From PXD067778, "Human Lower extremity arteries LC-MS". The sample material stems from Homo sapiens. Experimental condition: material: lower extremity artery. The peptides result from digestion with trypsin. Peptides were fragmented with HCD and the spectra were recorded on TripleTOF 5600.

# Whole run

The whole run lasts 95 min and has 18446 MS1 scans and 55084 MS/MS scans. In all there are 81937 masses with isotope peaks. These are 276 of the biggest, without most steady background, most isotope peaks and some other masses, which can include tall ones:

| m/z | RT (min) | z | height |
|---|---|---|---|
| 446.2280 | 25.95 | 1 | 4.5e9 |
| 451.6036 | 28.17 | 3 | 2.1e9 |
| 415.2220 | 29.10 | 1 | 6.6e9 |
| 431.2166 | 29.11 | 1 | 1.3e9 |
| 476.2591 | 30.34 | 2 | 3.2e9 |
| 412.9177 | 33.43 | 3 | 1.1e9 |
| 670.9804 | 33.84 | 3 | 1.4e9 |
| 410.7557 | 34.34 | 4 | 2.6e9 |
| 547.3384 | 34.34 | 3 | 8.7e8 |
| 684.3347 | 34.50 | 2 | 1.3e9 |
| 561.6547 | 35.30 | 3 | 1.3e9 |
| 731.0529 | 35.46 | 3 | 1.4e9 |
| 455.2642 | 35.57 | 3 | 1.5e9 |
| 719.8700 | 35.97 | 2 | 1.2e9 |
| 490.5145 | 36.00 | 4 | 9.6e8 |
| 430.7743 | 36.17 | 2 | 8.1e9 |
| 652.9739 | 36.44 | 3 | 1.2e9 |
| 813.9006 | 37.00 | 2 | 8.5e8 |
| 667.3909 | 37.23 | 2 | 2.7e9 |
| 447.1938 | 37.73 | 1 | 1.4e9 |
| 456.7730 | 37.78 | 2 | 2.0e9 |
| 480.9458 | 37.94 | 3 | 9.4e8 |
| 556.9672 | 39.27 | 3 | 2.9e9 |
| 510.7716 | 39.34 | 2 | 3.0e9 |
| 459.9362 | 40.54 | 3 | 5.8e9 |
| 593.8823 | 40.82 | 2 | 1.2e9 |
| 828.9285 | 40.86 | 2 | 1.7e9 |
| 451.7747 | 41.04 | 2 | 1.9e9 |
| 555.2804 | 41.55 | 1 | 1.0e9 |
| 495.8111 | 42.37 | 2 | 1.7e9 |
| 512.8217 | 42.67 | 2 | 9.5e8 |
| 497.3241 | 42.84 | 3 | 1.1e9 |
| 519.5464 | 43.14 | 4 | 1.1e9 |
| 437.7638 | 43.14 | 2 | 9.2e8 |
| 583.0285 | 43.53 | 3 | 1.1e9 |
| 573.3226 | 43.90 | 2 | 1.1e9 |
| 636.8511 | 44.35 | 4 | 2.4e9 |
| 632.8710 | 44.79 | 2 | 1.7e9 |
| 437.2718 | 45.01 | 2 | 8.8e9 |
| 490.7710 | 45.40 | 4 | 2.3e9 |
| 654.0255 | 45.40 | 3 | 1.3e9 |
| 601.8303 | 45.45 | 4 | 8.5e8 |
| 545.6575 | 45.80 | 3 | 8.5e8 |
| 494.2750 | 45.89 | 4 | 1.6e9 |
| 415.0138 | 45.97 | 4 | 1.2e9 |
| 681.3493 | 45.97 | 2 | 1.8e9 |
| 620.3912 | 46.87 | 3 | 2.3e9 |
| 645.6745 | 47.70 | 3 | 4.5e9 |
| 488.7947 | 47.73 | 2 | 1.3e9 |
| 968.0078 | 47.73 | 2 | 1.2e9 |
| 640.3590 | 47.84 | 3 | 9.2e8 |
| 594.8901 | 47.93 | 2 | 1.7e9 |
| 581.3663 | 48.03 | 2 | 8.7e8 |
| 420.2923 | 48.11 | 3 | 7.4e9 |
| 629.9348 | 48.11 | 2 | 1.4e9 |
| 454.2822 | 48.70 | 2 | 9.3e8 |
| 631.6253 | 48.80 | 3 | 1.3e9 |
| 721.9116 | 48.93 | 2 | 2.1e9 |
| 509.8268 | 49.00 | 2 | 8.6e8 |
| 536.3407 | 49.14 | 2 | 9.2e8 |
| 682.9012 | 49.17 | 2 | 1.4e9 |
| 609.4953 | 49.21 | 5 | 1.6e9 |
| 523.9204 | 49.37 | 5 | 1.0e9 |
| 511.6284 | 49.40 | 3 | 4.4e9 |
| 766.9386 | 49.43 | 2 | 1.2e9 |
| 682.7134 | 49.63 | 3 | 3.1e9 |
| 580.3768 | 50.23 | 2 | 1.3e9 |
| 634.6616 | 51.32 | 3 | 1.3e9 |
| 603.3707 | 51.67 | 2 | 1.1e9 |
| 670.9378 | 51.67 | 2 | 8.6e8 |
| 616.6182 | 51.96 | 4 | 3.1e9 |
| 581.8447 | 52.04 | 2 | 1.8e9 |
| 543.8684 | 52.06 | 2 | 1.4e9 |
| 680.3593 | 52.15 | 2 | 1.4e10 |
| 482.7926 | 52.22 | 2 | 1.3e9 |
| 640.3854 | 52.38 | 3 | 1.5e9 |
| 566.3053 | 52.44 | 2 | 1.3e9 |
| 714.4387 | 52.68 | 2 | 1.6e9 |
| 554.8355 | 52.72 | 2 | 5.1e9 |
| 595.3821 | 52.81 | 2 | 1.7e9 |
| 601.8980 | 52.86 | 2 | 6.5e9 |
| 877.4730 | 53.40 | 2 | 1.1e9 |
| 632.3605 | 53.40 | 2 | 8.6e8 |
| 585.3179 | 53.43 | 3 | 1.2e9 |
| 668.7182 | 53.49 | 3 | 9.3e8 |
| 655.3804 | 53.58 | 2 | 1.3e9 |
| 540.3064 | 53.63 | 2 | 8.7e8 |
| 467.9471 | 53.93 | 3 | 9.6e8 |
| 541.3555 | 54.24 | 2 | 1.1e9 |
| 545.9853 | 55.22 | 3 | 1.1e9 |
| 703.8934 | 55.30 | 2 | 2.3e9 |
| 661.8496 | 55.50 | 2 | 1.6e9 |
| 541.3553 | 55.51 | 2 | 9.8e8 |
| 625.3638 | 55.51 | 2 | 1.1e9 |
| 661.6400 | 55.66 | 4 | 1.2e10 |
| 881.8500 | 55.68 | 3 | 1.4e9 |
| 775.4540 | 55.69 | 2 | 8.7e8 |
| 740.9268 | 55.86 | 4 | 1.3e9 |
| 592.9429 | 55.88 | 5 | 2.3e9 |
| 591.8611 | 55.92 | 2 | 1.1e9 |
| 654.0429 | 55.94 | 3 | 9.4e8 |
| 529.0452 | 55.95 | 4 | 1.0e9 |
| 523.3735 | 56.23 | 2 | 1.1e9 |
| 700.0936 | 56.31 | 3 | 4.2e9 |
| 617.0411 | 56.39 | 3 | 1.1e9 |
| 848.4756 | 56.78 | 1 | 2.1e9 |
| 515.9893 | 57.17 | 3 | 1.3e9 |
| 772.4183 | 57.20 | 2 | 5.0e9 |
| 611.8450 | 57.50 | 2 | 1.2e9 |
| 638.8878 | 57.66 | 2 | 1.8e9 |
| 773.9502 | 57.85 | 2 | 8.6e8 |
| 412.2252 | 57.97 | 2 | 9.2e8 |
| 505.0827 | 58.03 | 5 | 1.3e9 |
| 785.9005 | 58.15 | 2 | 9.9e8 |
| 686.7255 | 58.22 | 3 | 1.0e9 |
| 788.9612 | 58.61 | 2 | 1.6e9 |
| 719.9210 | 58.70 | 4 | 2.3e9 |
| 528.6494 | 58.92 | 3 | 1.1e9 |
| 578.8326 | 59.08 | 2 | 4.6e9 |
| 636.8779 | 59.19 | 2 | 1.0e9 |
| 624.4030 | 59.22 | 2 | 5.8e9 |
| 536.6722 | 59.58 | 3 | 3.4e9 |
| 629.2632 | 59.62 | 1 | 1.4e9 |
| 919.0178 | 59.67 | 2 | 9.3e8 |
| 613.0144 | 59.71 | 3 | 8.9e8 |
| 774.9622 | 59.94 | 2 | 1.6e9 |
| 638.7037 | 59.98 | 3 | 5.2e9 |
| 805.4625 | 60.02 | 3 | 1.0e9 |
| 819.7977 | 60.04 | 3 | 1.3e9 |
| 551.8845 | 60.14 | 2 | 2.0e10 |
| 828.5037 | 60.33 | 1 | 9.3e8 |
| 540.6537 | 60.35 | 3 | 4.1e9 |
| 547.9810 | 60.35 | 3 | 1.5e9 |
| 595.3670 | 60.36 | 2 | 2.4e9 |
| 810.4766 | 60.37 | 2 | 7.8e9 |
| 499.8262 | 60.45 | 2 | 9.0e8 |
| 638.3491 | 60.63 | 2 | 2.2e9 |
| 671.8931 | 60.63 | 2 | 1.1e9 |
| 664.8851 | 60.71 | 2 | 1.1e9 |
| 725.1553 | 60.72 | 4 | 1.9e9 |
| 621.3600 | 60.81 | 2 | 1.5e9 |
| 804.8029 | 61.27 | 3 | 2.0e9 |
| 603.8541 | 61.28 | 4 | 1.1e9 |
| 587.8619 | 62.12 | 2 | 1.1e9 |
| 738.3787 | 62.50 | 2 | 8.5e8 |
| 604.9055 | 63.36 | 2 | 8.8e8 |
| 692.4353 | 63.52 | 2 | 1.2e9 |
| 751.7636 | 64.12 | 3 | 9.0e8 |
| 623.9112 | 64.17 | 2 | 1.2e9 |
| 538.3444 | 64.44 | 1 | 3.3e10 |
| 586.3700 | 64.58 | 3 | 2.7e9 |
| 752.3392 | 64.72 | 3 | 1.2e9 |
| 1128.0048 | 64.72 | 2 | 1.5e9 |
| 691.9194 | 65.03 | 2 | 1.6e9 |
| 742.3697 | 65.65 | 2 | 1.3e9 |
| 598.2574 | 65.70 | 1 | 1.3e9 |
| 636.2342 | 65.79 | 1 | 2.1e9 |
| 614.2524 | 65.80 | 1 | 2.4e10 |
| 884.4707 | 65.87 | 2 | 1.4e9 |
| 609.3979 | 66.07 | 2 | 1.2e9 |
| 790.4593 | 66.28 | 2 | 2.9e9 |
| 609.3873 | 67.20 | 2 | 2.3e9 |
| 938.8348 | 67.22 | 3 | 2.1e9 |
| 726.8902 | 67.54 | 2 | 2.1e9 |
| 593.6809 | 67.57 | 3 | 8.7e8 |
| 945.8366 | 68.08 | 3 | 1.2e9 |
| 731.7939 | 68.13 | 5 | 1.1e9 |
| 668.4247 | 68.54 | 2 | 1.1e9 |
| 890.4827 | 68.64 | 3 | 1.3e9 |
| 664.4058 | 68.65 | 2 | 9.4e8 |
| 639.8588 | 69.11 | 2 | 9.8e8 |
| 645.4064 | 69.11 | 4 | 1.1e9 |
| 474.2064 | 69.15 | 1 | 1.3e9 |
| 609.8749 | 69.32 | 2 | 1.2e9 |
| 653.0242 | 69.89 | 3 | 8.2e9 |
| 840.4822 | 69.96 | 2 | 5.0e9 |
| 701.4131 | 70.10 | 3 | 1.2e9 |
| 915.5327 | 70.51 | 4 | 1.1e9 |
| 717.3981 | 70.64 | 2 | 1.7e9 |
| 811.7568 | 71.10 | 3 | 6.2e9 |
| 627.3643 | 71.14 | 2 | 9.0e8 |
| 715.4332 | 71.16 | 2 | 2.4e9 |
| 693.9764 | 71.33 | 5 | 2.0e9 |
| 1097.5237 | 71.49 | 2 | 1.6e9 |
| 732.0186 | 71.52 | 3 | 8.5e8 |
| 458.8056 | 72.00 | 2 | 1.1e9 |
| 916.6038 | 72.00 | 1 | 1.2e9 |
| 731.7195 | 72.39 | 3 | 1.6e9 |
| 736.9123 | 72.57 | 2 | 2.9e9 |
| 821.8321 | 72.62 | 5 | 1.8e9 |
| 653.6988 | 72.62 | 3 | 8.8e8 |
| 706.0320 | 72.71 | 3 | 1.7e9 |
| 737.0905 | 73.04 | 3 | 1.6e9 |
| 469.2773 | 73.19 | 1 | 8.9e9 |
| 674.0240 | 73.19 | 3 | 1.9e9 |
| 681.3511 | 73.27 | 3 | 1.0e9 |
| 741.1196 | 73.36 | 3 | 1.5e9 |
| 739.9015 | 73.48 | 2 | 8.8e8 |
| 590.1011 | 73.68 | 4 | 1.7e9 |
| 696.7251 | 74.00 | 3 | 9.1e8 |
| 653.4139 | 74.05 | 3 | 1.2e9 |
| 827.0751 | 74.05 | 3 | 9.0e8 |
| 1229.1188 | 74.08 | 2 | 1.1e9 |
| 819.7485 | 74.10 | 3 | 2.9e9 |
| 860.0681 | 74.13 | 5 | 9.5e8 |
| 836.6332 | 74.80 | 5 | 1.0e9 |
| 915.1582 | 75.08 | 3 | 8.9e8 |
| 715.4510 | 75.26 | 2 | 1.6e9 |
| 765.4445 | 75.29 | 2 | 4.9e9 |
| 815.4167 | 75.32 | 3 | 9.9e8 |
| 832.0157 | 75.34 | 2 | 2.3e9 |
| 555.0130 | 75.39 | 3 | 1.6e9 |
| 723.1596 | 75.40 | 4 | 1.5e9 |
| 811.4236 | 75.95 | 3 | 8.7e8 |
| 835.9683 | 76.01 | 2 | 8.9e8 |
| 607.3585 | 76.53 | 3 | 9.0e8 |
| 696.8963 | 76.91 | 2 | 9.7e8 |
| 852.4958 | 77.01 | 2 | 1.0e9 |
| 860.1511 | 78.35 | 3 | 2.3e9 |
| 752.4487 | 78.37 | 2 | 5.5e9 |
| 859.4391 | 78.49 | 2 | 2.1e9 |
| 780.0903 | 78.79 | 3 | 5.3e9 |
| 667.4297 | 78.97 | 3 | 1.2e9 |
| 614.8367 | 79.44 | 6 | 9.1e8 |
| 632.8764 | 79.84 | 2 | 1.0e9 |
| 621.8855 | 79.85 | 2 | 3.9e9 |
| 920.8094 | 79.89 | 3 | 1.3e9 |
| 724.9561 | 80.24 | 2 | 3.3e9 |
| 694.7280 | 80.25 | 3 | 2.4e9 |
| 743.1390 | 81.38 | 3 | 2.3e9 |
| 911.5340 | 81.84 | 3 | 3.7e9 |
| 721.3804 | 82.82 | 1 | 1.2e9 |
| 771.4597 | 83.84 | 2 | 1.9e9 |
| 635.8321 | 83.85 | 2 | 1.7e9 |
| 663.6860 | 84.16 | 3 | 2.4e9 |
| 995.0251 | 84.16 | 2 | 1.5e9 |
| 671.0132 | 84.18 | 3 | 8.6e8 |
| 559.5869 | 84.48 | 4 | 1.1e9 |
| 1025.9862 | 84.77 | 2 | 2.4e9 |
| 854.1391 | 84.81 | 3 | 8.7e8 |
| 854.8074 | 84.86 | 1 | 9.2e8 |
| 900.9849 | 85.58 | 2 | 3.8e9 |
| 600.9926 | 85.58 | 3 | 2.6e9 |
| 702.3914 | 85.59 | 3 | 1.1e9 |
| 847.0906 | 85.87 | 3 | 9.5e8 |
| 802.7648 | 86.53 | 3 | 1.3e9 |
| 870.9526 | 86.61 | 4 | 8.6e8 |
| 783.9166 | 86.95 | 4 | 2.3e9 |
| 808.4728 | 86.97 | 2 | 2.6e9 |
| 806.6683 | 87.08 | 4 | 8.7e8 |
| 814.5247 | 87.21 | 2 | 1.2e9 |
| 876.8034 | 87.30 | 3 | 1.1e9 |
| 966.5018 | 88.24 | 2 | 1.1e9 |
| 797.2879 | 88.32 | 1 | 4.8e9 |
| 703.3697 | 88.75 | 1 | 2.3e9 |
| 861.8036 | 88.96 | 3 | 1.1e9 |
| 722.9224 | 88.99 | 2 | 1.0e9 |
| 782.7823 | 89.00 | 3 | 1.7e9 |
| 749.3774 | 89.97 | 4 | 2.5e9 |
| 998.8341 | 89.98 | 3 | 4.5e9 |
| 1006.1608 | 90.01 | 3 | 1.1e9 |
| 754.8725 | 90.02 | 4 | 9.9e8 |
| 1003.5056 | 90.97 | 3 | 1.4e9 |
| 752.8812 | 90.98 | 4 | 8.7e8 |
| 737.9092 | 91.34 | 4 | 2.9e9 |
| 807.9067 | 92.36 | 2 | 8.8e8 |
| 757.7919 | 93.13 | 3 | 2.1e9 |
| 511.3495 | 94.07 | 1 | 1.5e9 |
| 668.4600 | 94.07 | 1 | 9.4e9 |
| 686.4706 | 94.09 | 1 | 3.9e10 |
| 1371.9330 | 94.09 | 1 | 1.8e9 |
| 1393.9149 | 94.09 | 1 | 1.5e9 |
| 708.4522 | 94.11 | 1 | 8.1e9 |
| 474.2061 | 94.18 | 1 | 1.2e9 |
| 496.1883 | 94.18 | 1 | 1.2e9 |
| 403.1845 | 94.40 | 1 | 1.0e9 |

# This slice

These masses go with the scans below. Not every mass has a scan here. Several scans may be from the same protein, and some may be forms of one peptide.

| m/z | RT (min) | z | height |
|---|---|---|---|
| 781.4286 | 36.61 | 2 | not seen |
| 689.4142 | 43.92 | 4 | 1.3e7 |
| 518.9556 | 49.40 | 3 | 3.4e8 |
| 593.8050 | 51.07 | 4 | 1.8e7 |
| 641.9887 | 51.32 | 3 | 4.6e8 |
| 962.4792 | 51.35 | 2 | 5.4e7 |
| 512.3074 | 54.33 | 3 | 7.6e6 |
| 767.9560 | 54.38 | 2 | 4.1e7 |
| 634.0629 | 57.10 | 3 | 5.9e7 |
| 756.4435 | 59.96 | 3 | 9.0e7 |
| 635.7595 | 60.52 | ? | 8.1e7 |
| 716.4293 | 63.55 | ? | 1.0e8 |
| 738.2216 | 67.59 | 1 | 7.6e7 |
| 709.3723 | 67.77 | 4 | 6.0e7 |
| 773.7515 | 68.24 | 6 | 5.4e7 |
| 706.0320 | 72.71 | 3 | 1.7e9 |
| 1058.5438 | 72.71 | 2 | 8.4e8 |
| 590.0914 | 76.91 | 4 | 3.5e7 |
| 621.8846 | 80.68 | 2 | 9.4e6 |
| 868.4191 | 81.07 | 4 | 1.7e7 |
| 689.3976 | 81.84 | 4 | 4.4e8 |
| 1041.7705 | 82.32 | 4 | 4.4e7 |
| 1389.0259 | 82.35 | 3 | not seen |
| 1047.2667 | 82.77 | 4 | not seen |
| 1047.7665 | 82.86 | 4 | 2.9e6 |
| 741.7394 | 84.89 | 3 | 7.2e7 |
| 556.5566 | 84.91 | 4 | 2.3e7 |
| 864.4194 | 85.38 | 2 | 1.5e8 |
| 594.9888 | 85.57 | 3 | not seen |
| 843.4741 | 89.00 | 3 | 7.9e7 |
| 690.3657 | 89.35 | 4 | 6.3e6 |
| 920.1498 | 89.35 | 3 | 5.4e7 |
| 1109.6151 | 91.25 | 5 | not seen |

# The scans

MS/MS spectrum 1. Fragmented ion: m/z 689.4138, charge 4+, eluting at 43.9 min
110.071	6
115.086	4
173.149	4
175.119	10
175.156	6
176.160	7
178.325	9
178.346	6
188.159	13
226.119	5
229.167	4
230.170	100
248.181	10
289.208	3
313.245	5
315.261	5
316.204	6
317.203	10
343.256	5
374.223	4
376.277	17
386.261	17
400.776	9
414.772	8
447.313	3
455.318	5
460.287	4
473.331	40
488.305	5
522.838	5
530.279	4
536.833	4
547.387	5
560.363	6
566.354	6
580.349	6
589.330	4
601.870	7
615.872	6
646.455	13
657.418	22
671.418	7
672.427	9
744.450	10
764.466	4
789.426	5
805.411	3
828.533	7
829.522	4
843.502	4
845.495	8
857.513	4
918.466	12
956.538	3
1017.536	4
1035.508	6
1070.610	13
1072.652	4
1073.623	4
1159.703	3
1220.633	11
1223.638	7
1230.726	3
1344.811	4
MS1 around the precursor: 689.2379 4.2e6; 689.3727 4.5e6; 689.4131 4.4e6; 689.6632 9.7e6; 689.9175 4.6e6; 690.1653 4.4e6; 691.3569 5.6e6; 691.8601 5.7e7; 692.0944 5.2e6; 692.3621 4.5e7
Annotation:
  230.170 whole tag
  289.208 a1
  317.203 b1
  374.223 b2
  376.277 y1
  414.772 b4 2+
  455.318 y2-H2O
  473.331 y2
  536.833 b6 2+
  560.363 y3
  580.349 b7 2+
  615.872 b8 2+
  657.418 y4
  744.450 y5
  828.533 b4
  845.495 y6
  857.513 internal PK[+229.1629]PFSA
  956.538 y7-NH3
  1070.610 y8
  1072.652 b6
  1159.703 b7
  1230.726 b8
Peptide: [+229.1629]-SGPK[+229.1629]PFSAPK[+229.1629]PQTSPSPK[+229.1629]
Certainty: secure
Further peaks fit a co-eluting peptide: [+229.1629]-ITESEEVVSR, charge 2, m/z 689.38; its peaks: y1 175.119, y4 460.287, y5 589.330, b5 789.426, y7 805.411, b6 918.466, b7 1017.536

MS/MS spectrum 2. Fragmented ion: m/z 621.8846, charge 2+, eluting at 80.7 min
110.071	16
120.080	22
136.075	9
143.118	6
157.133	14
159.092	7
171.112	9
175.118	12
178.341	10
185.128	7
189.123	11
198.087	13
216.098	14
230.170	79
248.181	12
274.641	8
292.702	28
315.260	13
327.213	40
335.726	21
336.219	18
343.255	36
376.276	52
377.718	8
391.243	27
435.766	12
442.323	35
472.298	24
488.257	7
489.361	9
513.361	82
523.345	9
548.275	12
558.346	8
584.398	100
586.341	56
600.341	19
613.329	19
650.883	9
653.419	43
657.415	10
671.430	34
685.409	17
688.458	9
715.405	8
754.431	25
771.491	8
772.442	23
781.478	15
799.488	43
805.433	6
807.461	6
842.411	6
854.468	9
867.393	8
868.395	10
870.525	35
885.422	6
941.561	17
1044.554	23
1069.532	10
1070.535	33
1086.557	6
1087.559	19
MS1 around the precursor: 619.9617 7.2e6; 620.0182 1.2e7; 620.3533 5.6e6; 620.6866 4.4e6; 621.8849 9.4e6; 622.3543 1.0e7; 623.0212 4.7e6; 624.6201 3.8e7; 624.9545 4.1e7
Annotation:
  171.112 y2-H2O
  189.123 y2
  230.170 whole tag
  315.260 a1
  343.255 b1
  442.323 b2
  513.361 b3
  584.398 b4
  653.419 b5-H2O
  671.430 b5
  771.491 a6
  781.478 b6-H2O
  799.488 b6
  870.525 b7
  941.561 b8
Peptide: [+229.1629]-LVAASQAALGL
Certainty: secure

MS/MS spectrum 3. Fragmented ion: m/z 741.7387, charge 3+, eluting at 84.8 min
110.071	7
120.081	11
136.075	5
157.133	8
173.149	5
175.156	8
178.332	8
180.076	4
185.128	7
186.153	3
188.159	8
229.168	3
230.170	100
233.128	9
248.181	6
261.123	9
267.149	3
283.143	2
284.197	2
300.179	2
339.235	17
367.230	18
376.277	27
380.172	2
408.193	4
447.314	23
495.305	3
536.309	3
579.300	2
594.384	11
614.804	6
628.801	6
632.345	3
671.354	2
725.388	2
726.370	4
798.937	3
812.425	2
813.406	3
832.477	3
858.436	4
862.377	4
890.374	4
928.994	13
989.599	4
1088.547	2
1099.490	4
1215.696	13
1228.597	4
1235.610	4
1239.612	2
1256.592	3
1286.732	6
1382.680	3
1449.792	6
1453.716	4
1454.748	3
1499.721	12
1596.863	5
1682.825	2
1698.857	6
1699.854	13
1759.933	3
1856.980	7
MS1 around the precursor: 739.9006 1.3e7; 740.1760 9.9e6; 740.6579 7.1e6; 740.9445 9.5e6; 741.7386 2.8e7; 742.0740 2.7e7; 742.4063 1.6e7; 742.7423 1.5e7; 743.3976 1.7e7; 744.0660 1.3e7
Annotation:
  110.071 immonium H
  120.081 immonium F
  136.075 immonium Y
  230.170 whole tag
  339.235 a1
  367.230 b1
  376.277 y1
  408.193 internal PYF
  447.314 y2
  594.384 y3
  628.801 b8 2+
  798.937 y11 2+
  928.994 y13 2+
  1215.696 y8
  1228.597 a8
  1256.592 b8
  1286.732 y9
  1449.792 y10
  1596.863 y11
  1759.933 y12
  1856.980 y13
Peptide: [+229.1629]-HPYFYAPELLFFAK[+229.1629], carrying a sodium ion in place of a proton (+21.982 Da) at an undetermined site
Certainty: probable

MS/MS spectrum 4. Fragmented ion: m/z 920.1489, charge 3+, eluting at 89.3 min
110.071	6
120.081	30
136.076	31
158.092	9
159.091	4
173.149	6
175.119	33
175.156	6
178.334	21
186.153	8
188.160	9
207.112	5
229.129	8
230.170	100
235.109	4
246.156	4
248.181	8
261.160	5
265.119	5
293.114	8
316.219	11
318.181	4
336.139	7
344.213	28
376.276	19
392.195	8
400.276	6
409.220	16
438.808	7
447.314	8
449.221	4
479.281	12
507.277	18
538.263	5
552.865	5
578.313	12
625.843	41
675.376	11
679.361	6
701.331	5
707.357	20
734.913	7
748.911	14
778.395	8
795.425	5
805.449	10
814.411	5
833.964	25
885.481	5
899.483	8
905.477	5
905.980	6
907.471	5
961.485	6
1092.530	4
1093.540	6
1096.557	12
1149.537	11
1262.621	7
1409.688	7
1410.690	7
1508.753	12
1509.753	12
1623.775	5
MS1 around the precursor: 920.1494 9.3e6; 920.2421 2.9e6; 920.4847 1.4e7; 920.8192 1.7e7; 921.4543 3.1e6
Annotation:
  120.081 immonium F
  136.076 immonium Y
  158.092 y1-NH3
  175.119 y1
  207.112 internal YA-CO
  229.129 y2-NH3
  230.170 whole tag
  235.109 internal YA
  246.156 y2
  261.160 internal FL
  265.119 internal YE-CO
  293.114 internal YE
  316.219 a1
  318.181 internal FLG
  336.139 internal GMF
  344.213 b1
  392.195 y3-NH3
  409.220 y3
  449.221 internal FLGM
  479.281 a2
  507.277 b2
  538.263 y4
  578.313 b3
  625.843 b7 2+
  675.376 b8 2+
  679.361 a4
  701.331 y5
  707.357 b4
  748.911 b9 2+
  778.395 b5
  805.449 b10 2+
  814.411 y6
  833.964 b11 2+
  899.483 b12 2+
  961.485 y7
  1092.530 y8
  1093.540 y8 13C
  1149.537 y9
  1262.621 y10
  1409.688 y11
  1410.690 y11 13C
  1508.753 y12
  1509.753 y12 13C
  1623.775 y13
Peptide: [+229.1629]-NYAEAK[+229.1629]DVFLGMFLYEYAR
Certainty: secure

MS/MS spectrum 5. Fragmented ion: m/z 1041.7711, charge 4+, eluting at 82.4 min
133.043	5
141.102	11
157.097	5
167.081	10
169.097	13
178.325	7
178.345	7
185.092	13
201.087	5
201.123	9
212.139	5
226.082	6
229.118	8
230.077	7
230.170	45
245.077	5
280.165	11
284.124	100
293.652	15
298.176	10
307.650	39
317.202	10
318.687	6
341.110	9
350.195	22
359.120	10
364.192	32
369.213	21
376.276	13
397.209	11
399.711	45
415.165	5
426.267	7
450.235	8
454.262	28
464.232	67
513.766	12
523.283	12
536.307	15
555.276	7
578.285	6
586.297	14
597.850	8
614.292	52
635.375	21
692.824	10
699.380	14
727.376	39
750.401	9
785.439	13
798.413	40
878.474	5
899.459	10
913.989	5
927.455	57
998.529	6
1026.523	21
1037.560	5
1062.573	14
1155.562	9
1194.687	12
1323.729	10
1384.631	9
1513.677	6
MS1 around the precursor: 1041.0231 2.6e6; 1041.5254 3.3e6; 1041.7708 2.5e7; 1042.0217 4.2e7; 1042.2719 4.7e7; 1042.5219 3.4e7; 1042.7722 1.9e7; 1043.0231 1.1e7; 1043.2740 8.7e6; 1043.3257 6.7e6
Annotation:
  133.043 immonium C(cam)
  141.102 internal PA-CO
  157.097 internal PS-CO
  167.081 internal PS-H2O
  169.097 internal PA
  185.092 internal PS
  201.087 internal AE
  201.123 internal SL
  229.118 internal EV
  230.077 internal ND
  230.170 whole tag
  245.077 internal DE
  280.165 internal LPS-H2O
  284.124 internal PAD
  298.176 internal LPS
  307.650 b3 2+
  317.202 b1
  341.110 internal END-H2O
  359.120 internal END
  364.192 b4 2+
  369.213 internal PSLA
  376.276 y1
  397.209 internal PADL
  399.711 b5 2+
  415.165 internal MPAD
  426.267 a2
  454.262 b2
  464.232 b6 2+
  513.766 b7 2+
  536.307 y2
  555.276 internal PSLAAD
  578.285 b8 2+
  586.297 a3
  597.850 y6 2+
  614.292 b3
  635.375 y3
  692.824 b10 2+
  699.380 a4
  727.376 b4
  750.401 y4
  785.439 y9 2+
  798.413 b5
  878.474 y11 2+
  899.459 a6
  913.989 y12 2+
  927.455 b6
  998.529 a7
  1026.523 b7
  1062.573 y15 2+
  1155.562 b8
  1194.687 y6
  1323.729 y7
  1384.631 b10
  1513.677 b11
Peptide: [+229.1629]-SHC[+57.0215]IAEVENDEMPADLPSLAADFVESK[+229.1629]DVC[+57.0215]K[+229.1629]
Certainty: secure

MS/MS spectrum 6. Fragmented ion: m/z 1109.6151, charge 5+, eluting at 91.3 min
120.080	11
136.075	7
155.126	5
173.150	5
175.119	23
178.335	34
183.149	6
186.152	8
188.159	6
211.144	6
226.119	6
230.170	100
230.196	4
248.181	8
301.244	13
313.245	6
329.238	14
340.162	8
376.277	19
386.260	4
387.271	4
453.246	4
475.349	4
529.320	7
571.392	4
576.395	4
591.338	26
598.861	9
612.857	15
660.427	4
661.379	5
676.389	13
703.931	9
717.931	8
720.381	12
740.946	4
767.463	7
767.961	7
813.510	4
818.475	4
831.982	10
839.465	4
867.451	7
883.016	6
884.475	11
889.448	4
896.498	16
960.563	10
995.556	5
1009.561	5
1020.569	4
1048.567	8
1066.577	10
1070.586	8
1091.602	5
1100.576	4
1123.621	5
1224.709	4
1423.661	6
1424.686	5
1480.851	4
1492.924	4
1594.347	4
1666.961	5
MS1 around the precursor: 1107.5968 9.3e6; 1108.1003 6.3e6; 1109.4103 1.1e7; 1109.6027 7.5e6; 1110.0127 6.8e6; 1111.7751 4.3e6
Annotation:
  120.080 immonium F
  136.075 immonium Y
  175.119 y1
  230.170 whole tag
  301.244 a1
  329.238 b1
  340.162 internal PQN
  387.271 y3
  453.246 internal PQNL
  571.392 y5
  591.338 b3
  612.857 b6 2+
  661.379 b7 2+
  717.931 b8 2+
  720.381 b4
  740.946 y10 2+
  767.463 b9 2+
  767.961 b9 2+ 13C
  813.510 y7
  831.982 b10 2+
  867.451 b5
  896.498 b11 2+
  960.563 y8
  1224.709 b6
  1666.961 y12
Peptide: [+229.1629]-VFDEFK[+229.1629]PLVEEPQNLIK[+229.1629]QNC[+57.0215]ELFEQLGEYK[+229.1629]FQNALLVR at M+2
Certainty: favoured
Alternatives: [+229.1629]-VFDEFK[+229.1629]PLVEEPQN[+0.9840]LIK[+229.1629]QNC[+57.0215]ELFEQLGEYK[+229.1629]FQNALLVR at M+1, outside chance
The 1 Da shift has two readings: isotope or deamidation.

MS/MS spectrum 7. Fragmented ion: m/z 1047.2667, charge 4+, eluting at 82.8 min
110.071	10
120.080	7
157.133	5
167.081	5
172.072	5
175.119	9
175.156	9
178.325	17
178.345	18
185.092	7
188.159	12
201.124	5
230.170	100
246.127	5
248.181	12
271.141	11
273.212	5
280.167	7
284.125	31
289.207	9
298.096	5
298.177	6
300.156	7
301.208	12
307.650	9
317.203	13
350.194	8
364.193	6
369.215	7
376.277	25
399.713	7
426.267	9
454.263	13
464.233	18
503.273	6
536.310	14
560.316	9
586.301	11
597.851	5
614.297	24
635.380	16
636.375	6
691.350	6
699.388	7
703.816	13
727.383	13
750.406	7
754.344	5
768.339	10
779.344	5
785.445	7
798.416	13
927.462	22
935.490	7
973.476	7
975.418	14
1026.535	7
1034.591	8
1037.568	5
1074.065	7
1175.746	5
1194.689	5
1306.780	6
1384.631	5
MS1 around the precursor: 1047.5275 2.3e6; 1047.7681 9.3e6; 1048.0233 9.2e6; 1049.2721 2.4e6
Compared with scan 5, the neutral mass is about 21.98 Da heavier. Shared peaks include that scan's b7, y1, y2, y3, y4, y6, y6 2+ and y9 2+. Shifted by that mass, divided by the ion's charge: scan 5's b10 2+ to 703.816.
Annotation:
  110.071 immonium H
  120.080 immonium F
  167.081 internal PS-H2O
  185.092 internal PS
  201.124 internal SL
  230.170 whole tag
  280.167 internal LPS-H2O
  284.125 internal PAD
  289.207 a1
  298.096 internal HC[+57.0215]
  298.177 internal LPS
  300.156 internal AEV
  307.650 b3 2+
  317.203 b1
  364.193 b4 2+
  369.215 internal PSLA
  376.277 y1
  399.713 b5 2+
  426.267 a2
  454.263 b2
  464.233 b6 2+
  536.310 y2
  586.301 a3
  597.851 y6 2+
  614.297 b3
  635.380 y3
  699.388 a4
  703.816 b10 2+
  727.383 b4
  750.406 y4
  768.339 b11 2+
  785.445 y9 2+
  798.416 b5
  927.462 b6
  975.418 b15 2+
  1026.535 b7
  1194.689 y6
Peptide: [+229.1629]-SHC[+57.0215]IAEVENDEMPADLPSLAADFVESK[+229.1629]DVC[+57.0215]K[+229.1629] with a sodium ion in place of a proton (+21.982 Da) (unlocalised)
Certainty: probable

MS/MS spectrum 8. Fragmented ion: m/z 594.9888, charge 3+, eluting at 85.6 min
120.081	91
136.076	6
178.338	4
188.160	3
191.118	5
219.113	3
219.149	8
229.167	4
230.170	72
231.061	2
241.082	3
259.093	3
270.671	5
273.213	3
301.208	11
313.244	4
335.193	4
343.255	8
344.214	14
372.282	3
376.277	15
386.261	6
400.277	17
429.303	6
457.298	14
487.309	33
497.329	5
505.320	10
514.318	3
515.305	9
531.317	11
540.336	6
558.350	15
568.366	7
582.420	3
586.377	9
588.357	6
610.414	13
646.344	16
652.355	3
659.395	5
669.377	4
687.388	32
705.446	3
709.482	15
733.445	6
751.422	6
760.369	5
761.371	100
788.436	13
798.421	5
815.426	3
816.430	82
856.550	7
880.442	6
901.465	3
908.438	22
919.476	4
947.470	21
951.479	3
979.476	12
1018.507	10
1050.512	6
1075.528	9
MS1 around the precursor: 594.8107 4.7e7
Annotation:
  120.081 immonium F
  191.118 internal FA-CO
  219.113 internal FA
  230.170 whole tag
  231.061 internal DD
  273.213 a1
  301.208 b1
  372.282 a2
  376.277 y1
  400.277 b2
  487.309 y2
  531.317 b3
  568.366 y3-H2O
  586.377 y3
  646.344 b4
  733.445 y4
  761.371 b5
  880.442 a6
  908.438 b6
  951.479 a7
  979.476 b7
  1050.512 b8
Peptide: [+229.1629]-AVMDDFAAFVE[-18.0106]K[+229.1629]
Certainty: favoured

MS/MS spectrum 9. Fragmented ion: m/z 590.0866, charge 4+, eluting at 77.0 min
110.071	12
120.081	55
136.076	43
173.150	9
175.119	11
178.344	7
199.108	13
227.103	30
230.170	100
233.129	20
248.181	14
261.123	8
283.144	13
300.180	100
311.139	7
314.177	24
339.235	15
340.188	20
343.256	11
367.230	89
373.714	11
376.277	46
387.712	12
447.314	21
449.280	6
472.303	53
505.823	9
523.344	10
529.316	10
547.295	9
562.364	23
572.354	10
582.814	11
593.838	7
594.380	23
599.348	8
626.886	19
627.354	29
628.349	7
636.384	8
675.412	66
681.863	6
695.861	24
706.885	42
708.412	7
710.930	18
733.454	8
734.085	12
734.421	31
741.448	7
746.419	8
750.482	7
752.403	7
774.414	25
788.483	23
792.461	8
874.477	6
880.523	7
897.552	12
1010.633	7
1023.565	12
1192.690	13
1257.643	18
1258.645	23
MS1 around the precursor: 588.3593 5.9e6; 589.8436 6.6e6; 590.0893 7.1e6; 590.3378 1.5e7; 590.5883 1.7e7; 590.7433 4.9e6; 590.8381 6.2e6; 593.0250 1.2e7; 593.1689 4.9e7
Annotation:
  110.071 immonium H
  120.081 immonium F
  136.076 immonium Y
  175.119 y1
  230.170 whole tag
  314.177 b3 2+
  339.235 a1
  340.188 internal PEL
  367.230 b1
  387.712 b4 2+
  449.280 y5 2+
  505.823 y6 2+
  562.364 y7 2+
  599.348 a3
  626.886 y8 2+
  675.412 y9 2+
  710.930 y10 2+
  733.454 y4-NH3
  746.419 a4
  750.482 y4
  774.414 b4
  792.461 y11 2+
  880.523 y5-NH3
  897.552 y5
  1010.633 y6
Peptide: [+229.1629]-HPYFYAPELLFFAK[+229.1629]R
Certainty: secure

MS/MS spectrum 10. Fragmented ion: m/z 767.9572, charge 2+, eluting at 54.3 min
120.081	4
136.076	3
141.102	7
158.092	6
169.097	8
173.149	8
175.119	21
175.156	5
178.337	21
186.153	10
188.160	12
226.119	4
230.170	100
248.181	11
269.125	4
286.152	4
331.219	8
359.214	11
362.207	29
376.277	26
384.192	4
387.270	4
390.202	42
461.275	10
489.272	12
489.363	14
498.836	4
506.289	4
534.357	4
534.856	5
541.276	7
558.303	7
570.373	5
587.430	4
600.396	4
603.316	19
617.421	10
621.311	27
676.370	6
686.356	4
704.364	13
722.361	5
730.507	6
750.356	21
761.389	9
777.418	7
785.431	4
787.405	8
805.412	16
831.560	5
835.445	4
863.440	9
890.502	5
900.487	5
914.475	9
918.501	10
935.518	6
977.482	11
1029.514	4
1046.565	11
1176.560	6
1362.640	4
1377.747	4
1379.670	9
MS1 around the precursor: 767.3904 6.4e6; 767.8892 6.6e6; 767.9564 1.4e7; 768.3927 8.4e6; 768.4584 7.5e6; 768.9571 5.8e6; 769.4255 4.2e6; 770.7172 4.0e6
Annotation:
  230.170 whole tag
  362.207 a1
  376.277 y1
  390.202 b1
  461.275 a2
  489.272 b2
  489.363 y2
  600.396 y3-NH3
  603.316 b3
  617.421 y3
  676.370 a4
  686.356 b4-H2O
  704.364 b4
  730.507 y4
  777.418 a5
  787.405 b5-H2O
  805.412 b5
  831.560 y5
  890.502 a6
  900.487 b6-H2O
  918.501 b6
  1046.565 b7
Peptide: [+229.1629]-C[+57.0215]VNTTLQIK[+229.1629]
Certainty: secure
Further peaks fit a co-eluting peptide: [+229.1629]-EFDELNPSAQR, charge 2, m/z 767.89; its peaks: y1 175.119, y5 558.303, b3 621.311, b4 750.356, y7 785.431, b5 863.440, y8 914.475, b6 977.482

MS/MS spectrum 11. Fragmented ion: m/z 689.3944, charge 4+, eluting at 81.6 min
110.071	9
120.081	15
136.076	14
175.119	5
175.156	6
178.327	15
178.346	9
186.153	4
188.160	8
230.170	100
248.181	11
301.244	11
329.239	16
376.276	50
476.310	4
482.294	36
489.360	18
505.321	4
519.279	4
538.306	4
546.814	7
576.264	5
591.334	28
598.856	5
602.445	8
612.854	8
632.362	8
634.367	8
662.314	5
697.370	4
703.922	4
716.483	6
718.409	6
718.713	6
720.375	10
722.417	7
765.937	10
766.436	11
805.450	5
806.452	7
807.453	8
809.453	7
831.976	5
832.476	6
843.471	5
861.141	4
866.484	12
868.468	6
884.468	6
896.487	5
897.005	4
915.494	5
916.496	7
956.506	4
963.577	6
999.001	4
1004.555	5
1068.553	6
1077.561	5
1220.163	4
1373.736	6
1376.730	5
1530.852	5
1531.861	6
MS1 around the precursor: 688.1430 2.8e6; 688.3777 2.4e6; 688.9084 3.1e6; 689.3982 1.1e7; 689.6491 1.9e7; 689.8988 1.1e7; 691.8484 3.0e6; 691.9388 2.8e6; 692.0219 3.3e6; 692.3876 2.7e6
Annotation: no ion series assigned
Peptide: unassigned

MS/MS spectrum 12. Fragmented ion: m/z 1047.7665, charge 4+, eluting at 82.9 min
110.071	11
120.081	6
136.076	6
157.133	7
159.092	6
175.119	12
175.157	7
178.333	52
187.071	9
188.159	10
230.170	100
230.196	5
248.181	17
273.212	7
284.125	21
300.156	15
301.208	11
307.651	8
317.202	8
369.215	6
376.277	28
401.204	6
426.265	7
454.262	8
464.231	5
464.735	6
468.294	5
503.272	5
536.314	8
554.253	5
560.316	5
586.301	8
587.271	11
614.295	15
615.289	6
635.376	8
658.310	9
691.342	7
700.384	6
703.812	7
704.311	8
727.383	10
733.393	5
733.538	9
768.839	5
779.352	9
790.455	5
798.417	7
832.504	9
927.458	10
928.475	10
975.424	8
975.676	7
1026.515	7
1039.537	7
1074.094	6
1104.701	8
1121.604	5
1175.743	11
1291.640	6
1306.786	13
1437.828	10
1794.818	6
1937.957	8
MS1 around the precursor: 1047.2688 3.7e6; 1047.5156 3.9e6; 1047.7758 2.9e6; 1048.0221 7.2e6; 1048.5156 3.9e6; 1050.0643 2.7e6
Annotation:
  110.071 immonium H
  120.081 immonium F
  230.170 whole tag
  284.125 internal PAD
  300.156 internal AEV
  307.651 b3 2+
  317.202 b1
  369.215 internal PSLA
  376.277 y1
  426.265 a2
  454.262 b2
  464.231 b6 2+
  536.314 y2
  586.301 a3
  614.295 b3
  635.376 y3
  727.383 b4
  798.417 b5
  927.458 b6
  1026.515 b7
  1794.818 b14-H2O
Peptide: [+229.1629]-SHC[+57.0215]IAEVENDEMPADLPSLAADFVESK[+229.1629]DVC[+57.0215]K[+229.1629] with an aluminium ion in place of three protons (+23.958 Da) (unlocalised)
Certainty: uncertain

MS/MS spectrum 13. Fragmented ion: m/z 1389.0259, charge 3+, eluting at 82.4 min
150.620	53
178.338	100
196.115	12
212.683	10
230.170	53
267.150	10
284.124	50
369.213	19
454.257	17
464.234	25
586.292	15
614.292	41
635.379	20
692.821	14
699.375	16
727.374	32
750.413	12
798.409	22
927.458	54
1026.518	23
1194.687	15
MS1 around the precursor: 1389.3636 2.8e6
Annotation:
  230.170 whole tag
  284.124 internal PAD
  369.213 internal PSLA
  454.257 b2
  464.234 b6 2+
  586.292 a3
  614.292 b3
  635.379 y3
  692.821 b10 2+
  699.375 a4
  727.374 b4
  750.413 y4
  798.409 b5
  927.458 b6
  1026.518 b7
  1194.687 y6
Peptide: [+229.1629]-SHC[+57.0215]IAEVENDEMPADLPSLAADFVESK[+229.1629]DVC[+57.0215]K[+229.1629] at M+1
Certainty: probable

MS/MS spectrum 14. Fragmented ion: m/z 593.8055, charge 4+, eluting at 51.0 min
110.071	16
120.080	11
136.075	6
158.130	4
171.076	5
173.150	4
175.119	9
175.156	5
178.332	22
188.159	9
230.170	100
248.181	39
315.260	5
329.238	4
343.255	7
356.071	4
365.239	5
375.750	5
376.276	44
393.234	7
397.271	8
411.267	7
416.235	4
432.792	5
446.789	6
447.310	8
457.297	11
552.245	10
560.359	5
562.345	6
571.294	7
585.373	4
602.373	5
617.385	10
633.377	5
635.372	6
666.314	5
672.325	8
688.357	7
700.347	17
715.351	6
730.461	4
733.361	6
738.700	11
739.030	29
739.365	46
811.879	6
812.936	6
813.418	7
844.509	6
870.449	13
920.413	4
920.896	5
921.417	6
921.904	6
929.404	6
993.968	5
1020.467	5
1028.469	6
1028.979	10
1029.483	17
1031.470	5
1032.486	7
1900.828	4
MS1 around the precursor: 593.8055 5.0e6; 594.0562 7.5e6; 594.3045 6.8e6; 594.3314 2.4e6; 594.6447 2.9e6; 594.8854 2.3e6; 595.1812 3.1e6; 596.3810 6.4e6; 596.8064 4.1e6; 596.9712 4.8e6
Annotation: no ion series assigned
Peptide: unknown

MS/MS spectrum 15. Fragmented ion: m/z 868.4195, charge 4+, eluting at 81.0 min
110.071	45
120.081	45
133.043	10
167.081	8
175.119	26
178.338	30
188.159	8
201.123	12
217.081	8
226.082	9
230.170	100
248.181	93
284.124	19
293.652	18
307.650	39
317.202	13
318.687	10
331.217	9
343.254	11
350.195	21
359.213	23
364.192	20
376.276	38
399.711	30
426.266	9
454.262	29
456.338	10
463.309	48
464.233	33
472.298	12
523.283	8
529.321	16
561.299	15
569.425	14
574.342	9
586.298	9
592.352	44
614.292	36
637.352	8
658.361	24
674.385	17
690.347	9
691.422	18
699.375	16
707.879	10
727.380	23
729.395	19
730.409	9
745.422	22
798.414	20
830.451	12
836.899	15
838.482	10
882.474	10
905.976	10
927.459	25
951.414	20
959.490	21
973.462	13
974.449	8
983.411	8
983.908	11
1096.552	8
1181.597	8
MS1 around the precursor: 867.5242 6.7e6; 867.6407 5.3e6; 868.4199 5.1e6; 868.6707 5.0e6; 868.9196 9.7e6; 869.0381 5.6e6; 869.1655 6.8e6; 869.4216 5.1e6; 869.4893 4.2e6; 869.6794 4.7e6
Relative to scan 7, the neutral mass is about 715.39 Da lighter. The peaks in common include that scan's b3 2+, b4, b4 2+, b5, b5 2+, b6, b6 2+ and y1.
Annotation:
  110.071 immonium H
  120.081 immonium F
  133.043 immonium C(cam)
  201.123 internal SL
  217.081 internal ES
  230.170 whole tag
  284.124 internal PAD
  307.650 b3 2+
  317.202 b1
  364.192 b4 2+
  376.276 y1
  399.711 b5 2+
  426.266 a2
  454.262 b2
  463.309 y2
  464.233 b6 2+
  574.342 y3-H2O
  586.298 a3
  592.352 y3
  614.292 b3
  691.422 y4
  707.879 y11 2+
  727.380 b4
  798.414 b5
  838.482 y5
  905.976 y15 2+
  927.459 b6
Peptide: [+229.1629]-SHC[+57.0215]IAEVENDEM[+15.9949]PADLPSLAADFVESK[+229.1629] + a sodium ion in place of a proton (+21.982 Da) (site open)
Certainty: favoured
Alternatives: [+229.1629]-SHC[+57.0215]IAEVENDEMP[+15.9949]ADLPSLAADFVESK[+229.1629] and a sodium ion in place of a proton (+21.982 Da), position not fixed by the fragments, outside chance
Localization is not certain.

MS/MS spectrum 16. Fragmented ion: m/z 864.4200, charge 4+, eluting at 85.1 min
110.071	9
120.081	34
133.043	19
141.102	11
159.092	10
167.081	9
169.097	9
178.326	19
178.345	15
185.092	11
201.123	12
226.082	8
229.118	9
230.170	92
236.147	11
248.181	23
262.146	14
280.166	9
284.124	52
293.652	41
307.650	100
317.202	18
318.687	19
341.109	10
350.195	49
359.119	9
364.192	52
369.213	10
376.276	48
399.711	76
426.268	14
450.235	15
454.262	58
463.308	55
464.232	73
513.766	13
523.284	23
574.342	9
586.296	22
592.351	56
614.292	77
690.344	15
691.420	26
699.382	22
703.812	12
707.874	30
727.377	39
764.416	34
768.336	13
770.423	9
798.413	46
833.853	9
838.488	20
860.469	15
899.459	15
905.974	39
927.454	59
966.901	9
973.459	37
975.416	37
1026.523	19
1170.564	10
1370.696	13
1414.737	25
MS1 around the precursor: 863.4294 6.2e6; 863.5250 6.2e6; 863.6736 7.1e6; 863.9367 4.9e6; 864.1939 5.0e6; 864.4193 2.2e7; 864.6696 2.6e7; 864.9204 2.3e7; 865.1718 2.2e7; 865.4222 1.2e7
Annotation: no ion series assigned
Peptide: not identified

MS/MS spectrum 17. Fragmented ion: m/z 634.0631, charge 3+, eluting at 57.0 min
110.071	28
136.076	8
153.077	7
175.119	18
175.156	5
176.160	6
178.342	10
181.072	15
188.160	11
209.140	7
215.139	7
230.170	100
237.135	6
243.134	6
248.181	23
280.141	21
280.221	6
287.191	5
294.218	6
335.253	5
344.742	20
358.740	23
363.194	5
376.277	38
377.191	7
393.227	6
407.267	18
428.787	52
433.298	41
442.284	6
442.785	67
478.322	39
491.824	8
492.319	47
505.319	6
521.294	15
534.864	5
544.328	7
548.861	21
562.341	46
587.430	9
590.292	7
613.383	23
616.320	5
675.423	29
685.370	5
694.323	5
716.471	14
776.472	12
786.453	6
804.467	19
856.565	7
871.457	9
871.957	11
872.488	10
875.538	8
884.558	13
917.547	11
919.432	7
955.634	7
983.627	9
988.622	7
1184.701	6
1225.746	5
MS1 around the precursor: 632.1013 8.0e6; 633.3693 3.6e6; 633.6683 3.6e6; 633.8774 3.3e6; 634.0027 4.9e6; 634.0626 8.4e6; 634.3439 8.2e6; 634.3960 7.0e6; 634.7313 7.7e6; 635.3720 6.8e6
Annotation:
  215.139 internal LE-CO
  230.170 whole tag
  243.134 internal LE
  294.218 b1 2+
  358.740 b2 2+
  376.277 y1
  407.267 b3 2+
  433.298 y2
  442.785 b4 2+
  492.319 b5 2+
  544.328 y8 2+
  548.861 b6 2+
  562.341 y3
  587.430 b1
  613.383 b7 2+
  675.423 y4
  716.471 b2
  786.453 y5-H2O
  804.467 y5
  856.565 a4
  884.558 b4
  917.547 y6
  955.634 a5
  983.627 b5
  1184.701 y9
  1225.746 b7
Peptide: [+229.1629]-K[+229.1629]EPAVLELEGK[+229.1629]
Certainty: secure

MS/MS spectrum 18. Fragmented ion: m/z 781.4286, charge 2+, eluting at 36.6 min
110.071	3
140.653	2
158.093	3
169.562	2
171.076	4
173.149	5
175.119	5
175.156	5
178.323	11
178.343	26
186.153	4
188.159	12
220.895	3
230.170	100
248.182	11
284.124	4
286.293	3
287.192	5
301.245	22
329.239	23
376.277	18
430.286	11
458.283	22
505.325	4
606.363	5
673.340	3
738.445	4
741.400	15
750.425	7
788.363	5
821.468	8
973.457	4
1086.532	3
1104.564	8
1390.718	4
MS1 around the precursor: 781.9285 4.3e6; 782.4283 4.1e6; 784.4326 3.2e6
Annotation:
  230.170 whole tag
  284.124 internal PAD
  301.245 a1
  329.239 b1
  376.277 y1
  430.286 a2
  458.283 b2
  505.325 y2
  606.363 y3
  741.400 b5
  750.425 y5
  821.468 y6
  1104.564 y9
Peptide: [+229.1629]-VEPADASGTEK[+229.1629]
Certainty: secure

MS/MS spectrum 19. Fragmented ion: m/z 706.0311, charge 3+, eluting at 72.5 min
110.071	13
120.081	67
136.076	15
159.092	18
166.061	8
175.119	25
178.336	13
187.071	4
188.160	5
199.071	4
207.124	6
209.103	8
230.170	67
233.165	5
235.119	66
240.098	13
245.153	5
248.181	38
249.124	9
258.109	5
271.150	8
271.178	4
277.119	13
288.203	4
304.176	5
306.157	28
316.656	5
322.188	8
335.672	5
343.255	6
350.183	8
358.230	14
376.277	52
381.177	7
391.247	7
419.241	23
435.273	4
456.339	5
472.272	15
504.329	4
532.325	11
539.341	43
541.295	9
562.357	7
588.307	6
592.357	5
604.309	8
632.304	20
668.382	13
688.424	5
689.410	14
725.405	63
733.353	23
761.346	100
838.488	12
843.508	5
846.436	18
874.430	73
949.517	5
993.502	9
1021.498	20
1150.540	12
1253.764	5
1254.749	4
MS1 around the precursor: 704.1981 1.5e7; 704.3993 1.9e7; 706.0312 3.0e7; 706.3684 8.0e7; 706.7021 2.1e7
Annotation:
  120.081 immonium F
  136.076 immonium Y
  187.071 internal GE
  230.170 whole tag
  240.098 internal EQ-H2O
  249.124 internal FE-CO
  258.109 internal EQ
  277.119 internal FE
  358.230 b1
  376.277 y1
  472.272 b2
  539.341 y2
  604.309 a3
  632.304 b3
  668.382 y3
  725.405 y4
  733.353 a4
  761.346 b4
  838.488 y5
  846.436 a5
  874.430 b5
  949.517 y6-NH3
  993.502 a6
  1021.498 b6
  1150.540 b7
Peptide: [+229.1629]-QNC[+57.0215]ELFEQLGEYK[+229.1629]
Certainty: secure

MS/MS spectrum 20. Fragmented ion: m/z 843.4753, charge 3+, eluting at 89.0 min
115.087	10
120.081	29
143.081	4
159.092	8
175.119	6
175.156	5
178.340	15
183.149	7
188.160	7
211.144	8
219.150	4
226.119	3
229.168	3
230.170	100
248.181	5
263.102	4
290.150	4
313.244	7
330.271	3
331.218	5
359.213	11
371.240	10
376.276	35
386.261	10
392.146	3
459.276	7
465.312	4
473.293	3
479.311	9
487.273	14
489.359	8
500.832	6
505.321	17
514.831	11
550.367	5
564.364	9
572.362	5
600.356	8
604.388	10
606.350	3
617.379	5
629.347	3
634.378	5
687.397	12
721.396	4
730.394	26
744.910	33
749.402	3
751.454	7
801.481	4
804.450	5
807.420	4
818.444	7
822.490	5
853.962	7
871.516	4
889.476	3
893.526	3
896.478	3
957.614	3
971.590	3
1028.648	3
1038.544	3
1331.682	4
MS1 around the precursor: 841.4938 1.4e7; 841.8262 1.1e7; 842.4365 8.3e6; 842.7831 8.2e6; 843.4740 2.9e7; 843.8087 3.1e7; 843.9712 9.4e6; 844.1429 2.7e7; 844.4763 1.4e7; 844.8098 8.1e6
Annotation:
  115.087 internal AA-CO
  120.081 immonium F
  143.081 internal AA
  230.170 whole tag
  263.102 internal DF
  290.150 internal FAA
  331.218 a1
  359.213 b1
  376.276 y1
  459.276 a2
  479.311 b4 2+
  487.273 b2
  505.321 y2
  514.831 b5 2+
  564.364 b6 2+
  572.362 a3
  600.356 b3
  604.388 y3
  687.397 b8 2+
  744.910 b9 2+
  751.454 y4
  818.444 b10 2+
  822.490 y5
  853.962 b11 2+
  889.476 b12 2+
  893.526 y6
  957.614 b4
  1028.648 b5
Peptide: [+229.1629]-EQLK[+229.1629]AVMDDFAAFVEK[+229.1629]
Certainty: secure

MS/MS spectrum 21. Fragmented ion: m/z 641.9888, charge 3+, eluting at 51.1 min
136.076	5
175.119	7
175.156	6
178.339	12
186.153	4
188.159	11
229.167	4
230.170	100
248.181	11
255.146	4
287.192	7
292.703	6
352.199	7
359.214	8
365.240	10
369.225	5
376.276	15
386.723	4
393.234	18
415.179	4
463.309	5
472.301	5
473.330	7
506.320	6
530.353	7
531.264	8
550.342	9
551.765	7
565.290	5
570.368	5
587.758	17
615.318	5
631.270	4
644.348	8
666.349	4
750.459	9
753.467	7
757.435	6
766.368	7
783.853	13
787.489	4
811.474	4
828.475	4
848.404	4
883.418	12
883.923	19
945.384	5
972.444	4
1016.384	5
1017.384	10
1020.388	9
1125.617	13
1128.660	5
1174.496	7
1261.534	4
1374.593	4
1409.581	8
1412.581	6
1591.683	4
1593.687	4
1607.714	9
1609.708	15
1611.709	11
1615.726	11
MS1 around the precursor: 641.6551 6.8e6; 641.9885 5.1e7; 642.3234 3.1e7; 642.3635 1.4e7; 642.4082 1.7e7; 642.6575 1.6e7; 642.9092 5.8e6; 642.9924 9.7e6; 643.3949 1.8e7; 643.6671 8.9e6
Annotation:
  136.076 immonium Y
  230.170 whole tag
  365.240 a1
  376.276 y1
  393.234 b1
  463.309 y2
  506.320 b2
  550.342 y3
  565.290 y8 2+
  666.349 b3
  750.459 y5
  766.368 y11 2+
  1174.496 b7
  1261.534 b8
Peptide: [+229.1629]-YIC[+57.0215]ENQDSISSK[+229.1629] with a sodium ion in place of a proton (+21.982 Da) (unlocalised)
Certainty: probable

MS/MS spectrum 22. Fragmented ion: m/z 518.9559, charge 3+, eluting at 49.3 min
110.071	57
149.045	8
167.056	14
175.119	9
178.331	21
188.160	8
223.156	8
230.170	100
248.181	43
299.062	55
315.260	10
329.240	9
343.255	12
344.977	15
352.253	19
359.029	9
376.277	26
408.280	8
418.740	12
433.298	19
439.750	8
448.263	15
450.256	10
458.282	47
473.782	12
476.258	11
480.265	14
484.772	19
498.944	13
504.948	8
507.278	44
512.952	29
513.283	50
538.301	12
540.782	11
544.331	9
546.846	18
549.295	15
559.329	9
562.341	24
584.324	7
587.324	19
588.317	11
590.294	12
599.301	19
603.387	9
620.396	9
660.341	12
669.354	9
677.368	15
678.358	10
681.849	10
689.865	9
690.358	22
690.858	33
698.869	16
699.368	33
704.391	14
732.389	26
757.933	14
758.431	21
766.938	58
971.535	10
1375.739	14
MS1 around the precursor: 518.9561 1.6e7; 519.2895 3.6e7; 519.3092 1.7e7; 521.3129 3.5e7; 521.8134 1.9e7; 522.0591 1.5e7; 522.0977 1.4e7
Annotation:
  230.170 whole tag
  315.260 a1
  343.255 b1
  376.277 y1
  433.298 y2
  458.282 b2
  476.258 y6-NH3 2+
  484.772 y6 2+
  512.952 p-H2O 3+
  513.283 p-NH3 3+
  540.782 y7-NH3 2+
  549.295 y7 2+
  559.329 a3
  584.324 y3
  587.324 b3
  590.294 b8 2+
  971.535 b6
Peptide: [+229.1629]-LDELRDEGK[+229.1629] + a sodium ion in place of a proton (+21.982 Da) (site open)
Certainty: probable

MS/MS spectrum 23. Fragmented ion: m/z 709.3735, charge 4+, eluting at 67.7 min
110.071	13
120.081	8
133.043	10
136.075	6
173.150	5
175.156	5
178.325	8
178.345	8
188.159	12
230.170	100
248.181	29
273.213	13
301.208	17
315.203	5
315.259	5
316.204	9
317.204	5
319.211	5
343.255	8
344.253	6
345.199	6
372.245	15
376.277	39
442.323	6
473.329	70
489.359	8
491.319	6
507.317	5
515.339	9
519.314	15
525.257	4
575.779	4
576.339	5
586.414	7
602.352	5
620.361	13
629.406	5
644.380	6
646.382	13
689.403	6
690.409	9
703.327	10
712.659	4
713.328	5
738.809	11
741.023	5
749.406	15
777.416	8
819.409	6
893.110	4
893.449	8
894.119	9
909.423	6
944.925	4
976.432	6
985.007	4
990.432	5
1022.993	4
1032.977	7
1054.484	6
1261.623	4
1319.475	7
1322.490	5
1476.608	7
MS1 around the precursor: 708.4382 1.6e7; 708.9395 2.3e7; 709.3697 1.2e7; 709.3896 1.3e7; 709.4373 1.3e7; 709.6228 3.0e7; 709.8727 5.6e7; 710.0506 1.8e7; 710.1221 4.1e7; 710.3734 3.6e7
Annotation:
  120.081 immonium F
  133.043 immonium C(cam)
  230.170 whole tag
  273.213 a1
  301.208 b1
  344.253 a2
  372.245 b2
  376.277 y1
  473.329 y2
  491.319 a3
  519.314 b3
  586.414 y3
  602.352 b4-H2O
  620.361 b4
  749.406 b5
  1476.608 b11
Peptide: [+229.1629]-AAFTEC[+57.0215]C[+57.0215]QAADK[+229.1629]AAC[+57.0215]LLPK[+229.1629] with a sodium ion in place of a proton (+21.982 Da); the site is not settled
Certainty: probable

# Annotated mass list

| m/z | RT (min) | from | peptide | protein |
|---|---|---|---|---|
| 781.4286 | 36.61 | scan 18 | [+229.1629]-VEPADASGTEK[+229.1629] | ALDH9A1 |
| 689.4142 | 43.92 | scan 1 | [+229.1629]-SGPK[+229.1629]PFSAPK[+229.1629]PQTSPSPK[+229.1629] | CAP1 |
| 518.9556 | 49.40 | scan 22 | [+229.1629]-LDELRDEGK[+229.1629] with a sodium ion in place of a proton (+21.982 Da); the site is not settled | ALB |
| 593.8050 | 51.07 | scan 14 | unknown | - |
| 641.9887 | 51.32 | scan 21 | [+229.1629]-YIC[+57.0215]ENQDSISSK[+229.1629] + a sodium ion in place of a proton (+21.982 Da) (site open) | ALB |
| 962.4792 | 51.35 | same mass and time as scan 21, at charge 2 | [+229.1629]-YIC[+57.0215]ENQDSISSK[+229.1629] with a sodium ion in place of a proton (+21.982 Da); the site is not settled | ALB |
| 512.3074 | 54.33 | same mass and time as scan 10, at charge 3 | [+229.1629]-C[+57.0215]VNTTLQIK[+229.1629] | CAP1 |
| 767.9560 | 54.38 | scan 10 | [+229.1629]-C[+57.0215]VNTTLQIK[+229.1629] | CAP1 |
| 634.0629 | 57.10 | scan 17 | [+229.1629]-K[+229.1629]EPAVLELEGK[+229.1629] | CAP1 |
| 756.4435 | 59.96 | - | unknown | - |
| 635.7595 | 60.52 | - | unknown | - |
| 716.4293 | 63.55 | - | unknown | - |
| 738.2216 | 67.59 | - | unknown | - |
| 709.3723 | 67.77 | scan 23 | [+229.1629]-AAFTEC[+57.0215]C[+57.0215]QAADK[+229.1629]AAC[+57.0215]LLPK[+229.1629] with a sodium ion in place of a proton (+21.982 Da); the site is not settled | ALB |
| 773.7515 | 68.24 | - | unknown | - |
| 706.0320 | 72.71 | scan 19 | [+229.1629]-QNC[+57.0215]ELFEQLGEYK[+229.1629] | ALB |
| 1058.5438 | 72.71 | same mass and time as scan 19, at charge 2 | [+229.1629]-QNC[+57.0215]ELFEQLGEYK[+229.1629] | ALB |
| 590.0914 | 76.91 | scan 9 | [+229.1629]-HPYFYAPELLFFAK[+229.1629]R | ALB |
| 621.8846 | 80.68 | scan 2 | [+229.1629]-LVAASQAALGL | ALB |
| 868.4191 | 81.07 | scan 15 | [+229.1629]-SHC[+57.0215]IAEVENDEM[+15.9949]PADLPSLAADFVESK[+229.1629] + a sodium ion in place of a proton (+21.982 Da) (site open) (site uncertain) | ALB |
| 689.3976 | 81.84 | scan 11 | unknown | - |
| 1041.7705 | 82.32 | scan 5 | [+229.1629]-SHC[+57.0215]IAEVENDEMPADLPSLAADFVESK[+229.1629]DVC[+57.0215]K[+229.1629] | ALB |
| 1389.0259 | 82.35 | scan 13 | [+229.1629]-SHC[+57.0215]IAEVENDEMPADLPSLAADFVESK[+229.1629]DVC[+57.0215]K[+229.1629] at M+1 | ALB |
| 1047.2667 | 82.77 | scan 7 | [+229.1629]-SHC[+57.0215]IAEVENDEMPADLPSLAADFVESK[+229.1629]DVC[+57.0215]K[+229.1629], carrying a sodium ion in place of a proton (+21.982 Da) at an undetermined site | ALB |
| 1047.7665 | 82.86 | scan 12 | [+229.1629]-SHC[+57.0215]IAEVENDEMPADLPSLAADFVESK[+229.1629]DVC[+57.0215]K[+229.1629], carrying an aluminium ion in place of three protons (+23.958 Da) at an undetermined site (only a guess) | ALB, if the peptide is right |
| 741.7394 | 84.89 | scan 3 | [+229.1629]-HPYFYAPELLFFAK[+229.1629] with a sodium ion in place of a proton (+21.982 Da); the site is not settled | ALB |
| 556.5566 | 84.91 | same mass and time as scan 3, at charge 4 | [+229.1629]-HPYFYAPELLFFAK[+229.1629] + a sodium ion in place of a proton (+21.982 Da) (site open) | ALB |
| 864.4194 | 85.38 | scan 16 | unknown | - |
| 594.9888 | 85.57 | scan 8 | [+229.1629]-AVMDDFAAFVE[-18.0106]K[+229.1629] (uncertain) | ALB, if the peptide is right |
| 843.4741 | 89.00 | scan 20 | [+229.1629]-EQLK[+229.1629]AVMDDFAAFVEK[+229.1629] | ALB |
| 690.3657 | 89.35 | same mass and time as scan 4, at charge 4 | [+229.1629]-NYAEAK[+229.1629]DVFLGMFLYEYAR | ALB |
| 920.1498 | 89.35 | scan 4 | [+229.1629]-NYAEAK[+229.1629]DVFLGMFLYEYAR | ALB |
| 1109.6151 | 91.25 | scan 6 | [+229.1629]-VFDEFK[+229.1629]PLVEEPQNLIK[+229.1629]QNC[+57.0215]ELFEQLGEYK[+229.1629]FQNALLVR at M+2 (uncertain) | ALB, if the peptide is right |

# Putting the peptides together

- Scans 1, 10 and 17: 3 peptides of Adenylyl cyclase-associated protein 1 (CAP1, Q01518). These scans cover residues 295-312, 317-327 and 356-364 of its 475 residues.
- Scans 2, 3, 4, 5, 7, 9, 13, 15, 19, 20, 21, 22 and 23: 11 peptides of Albumin (ALB, P02768). These scans cover residues 170-184, 187-214, 287-298, 311-360, 414-426, 566-581 and 599-609 of its 609 residues. Scans 6, 8 and 12 may belong here too.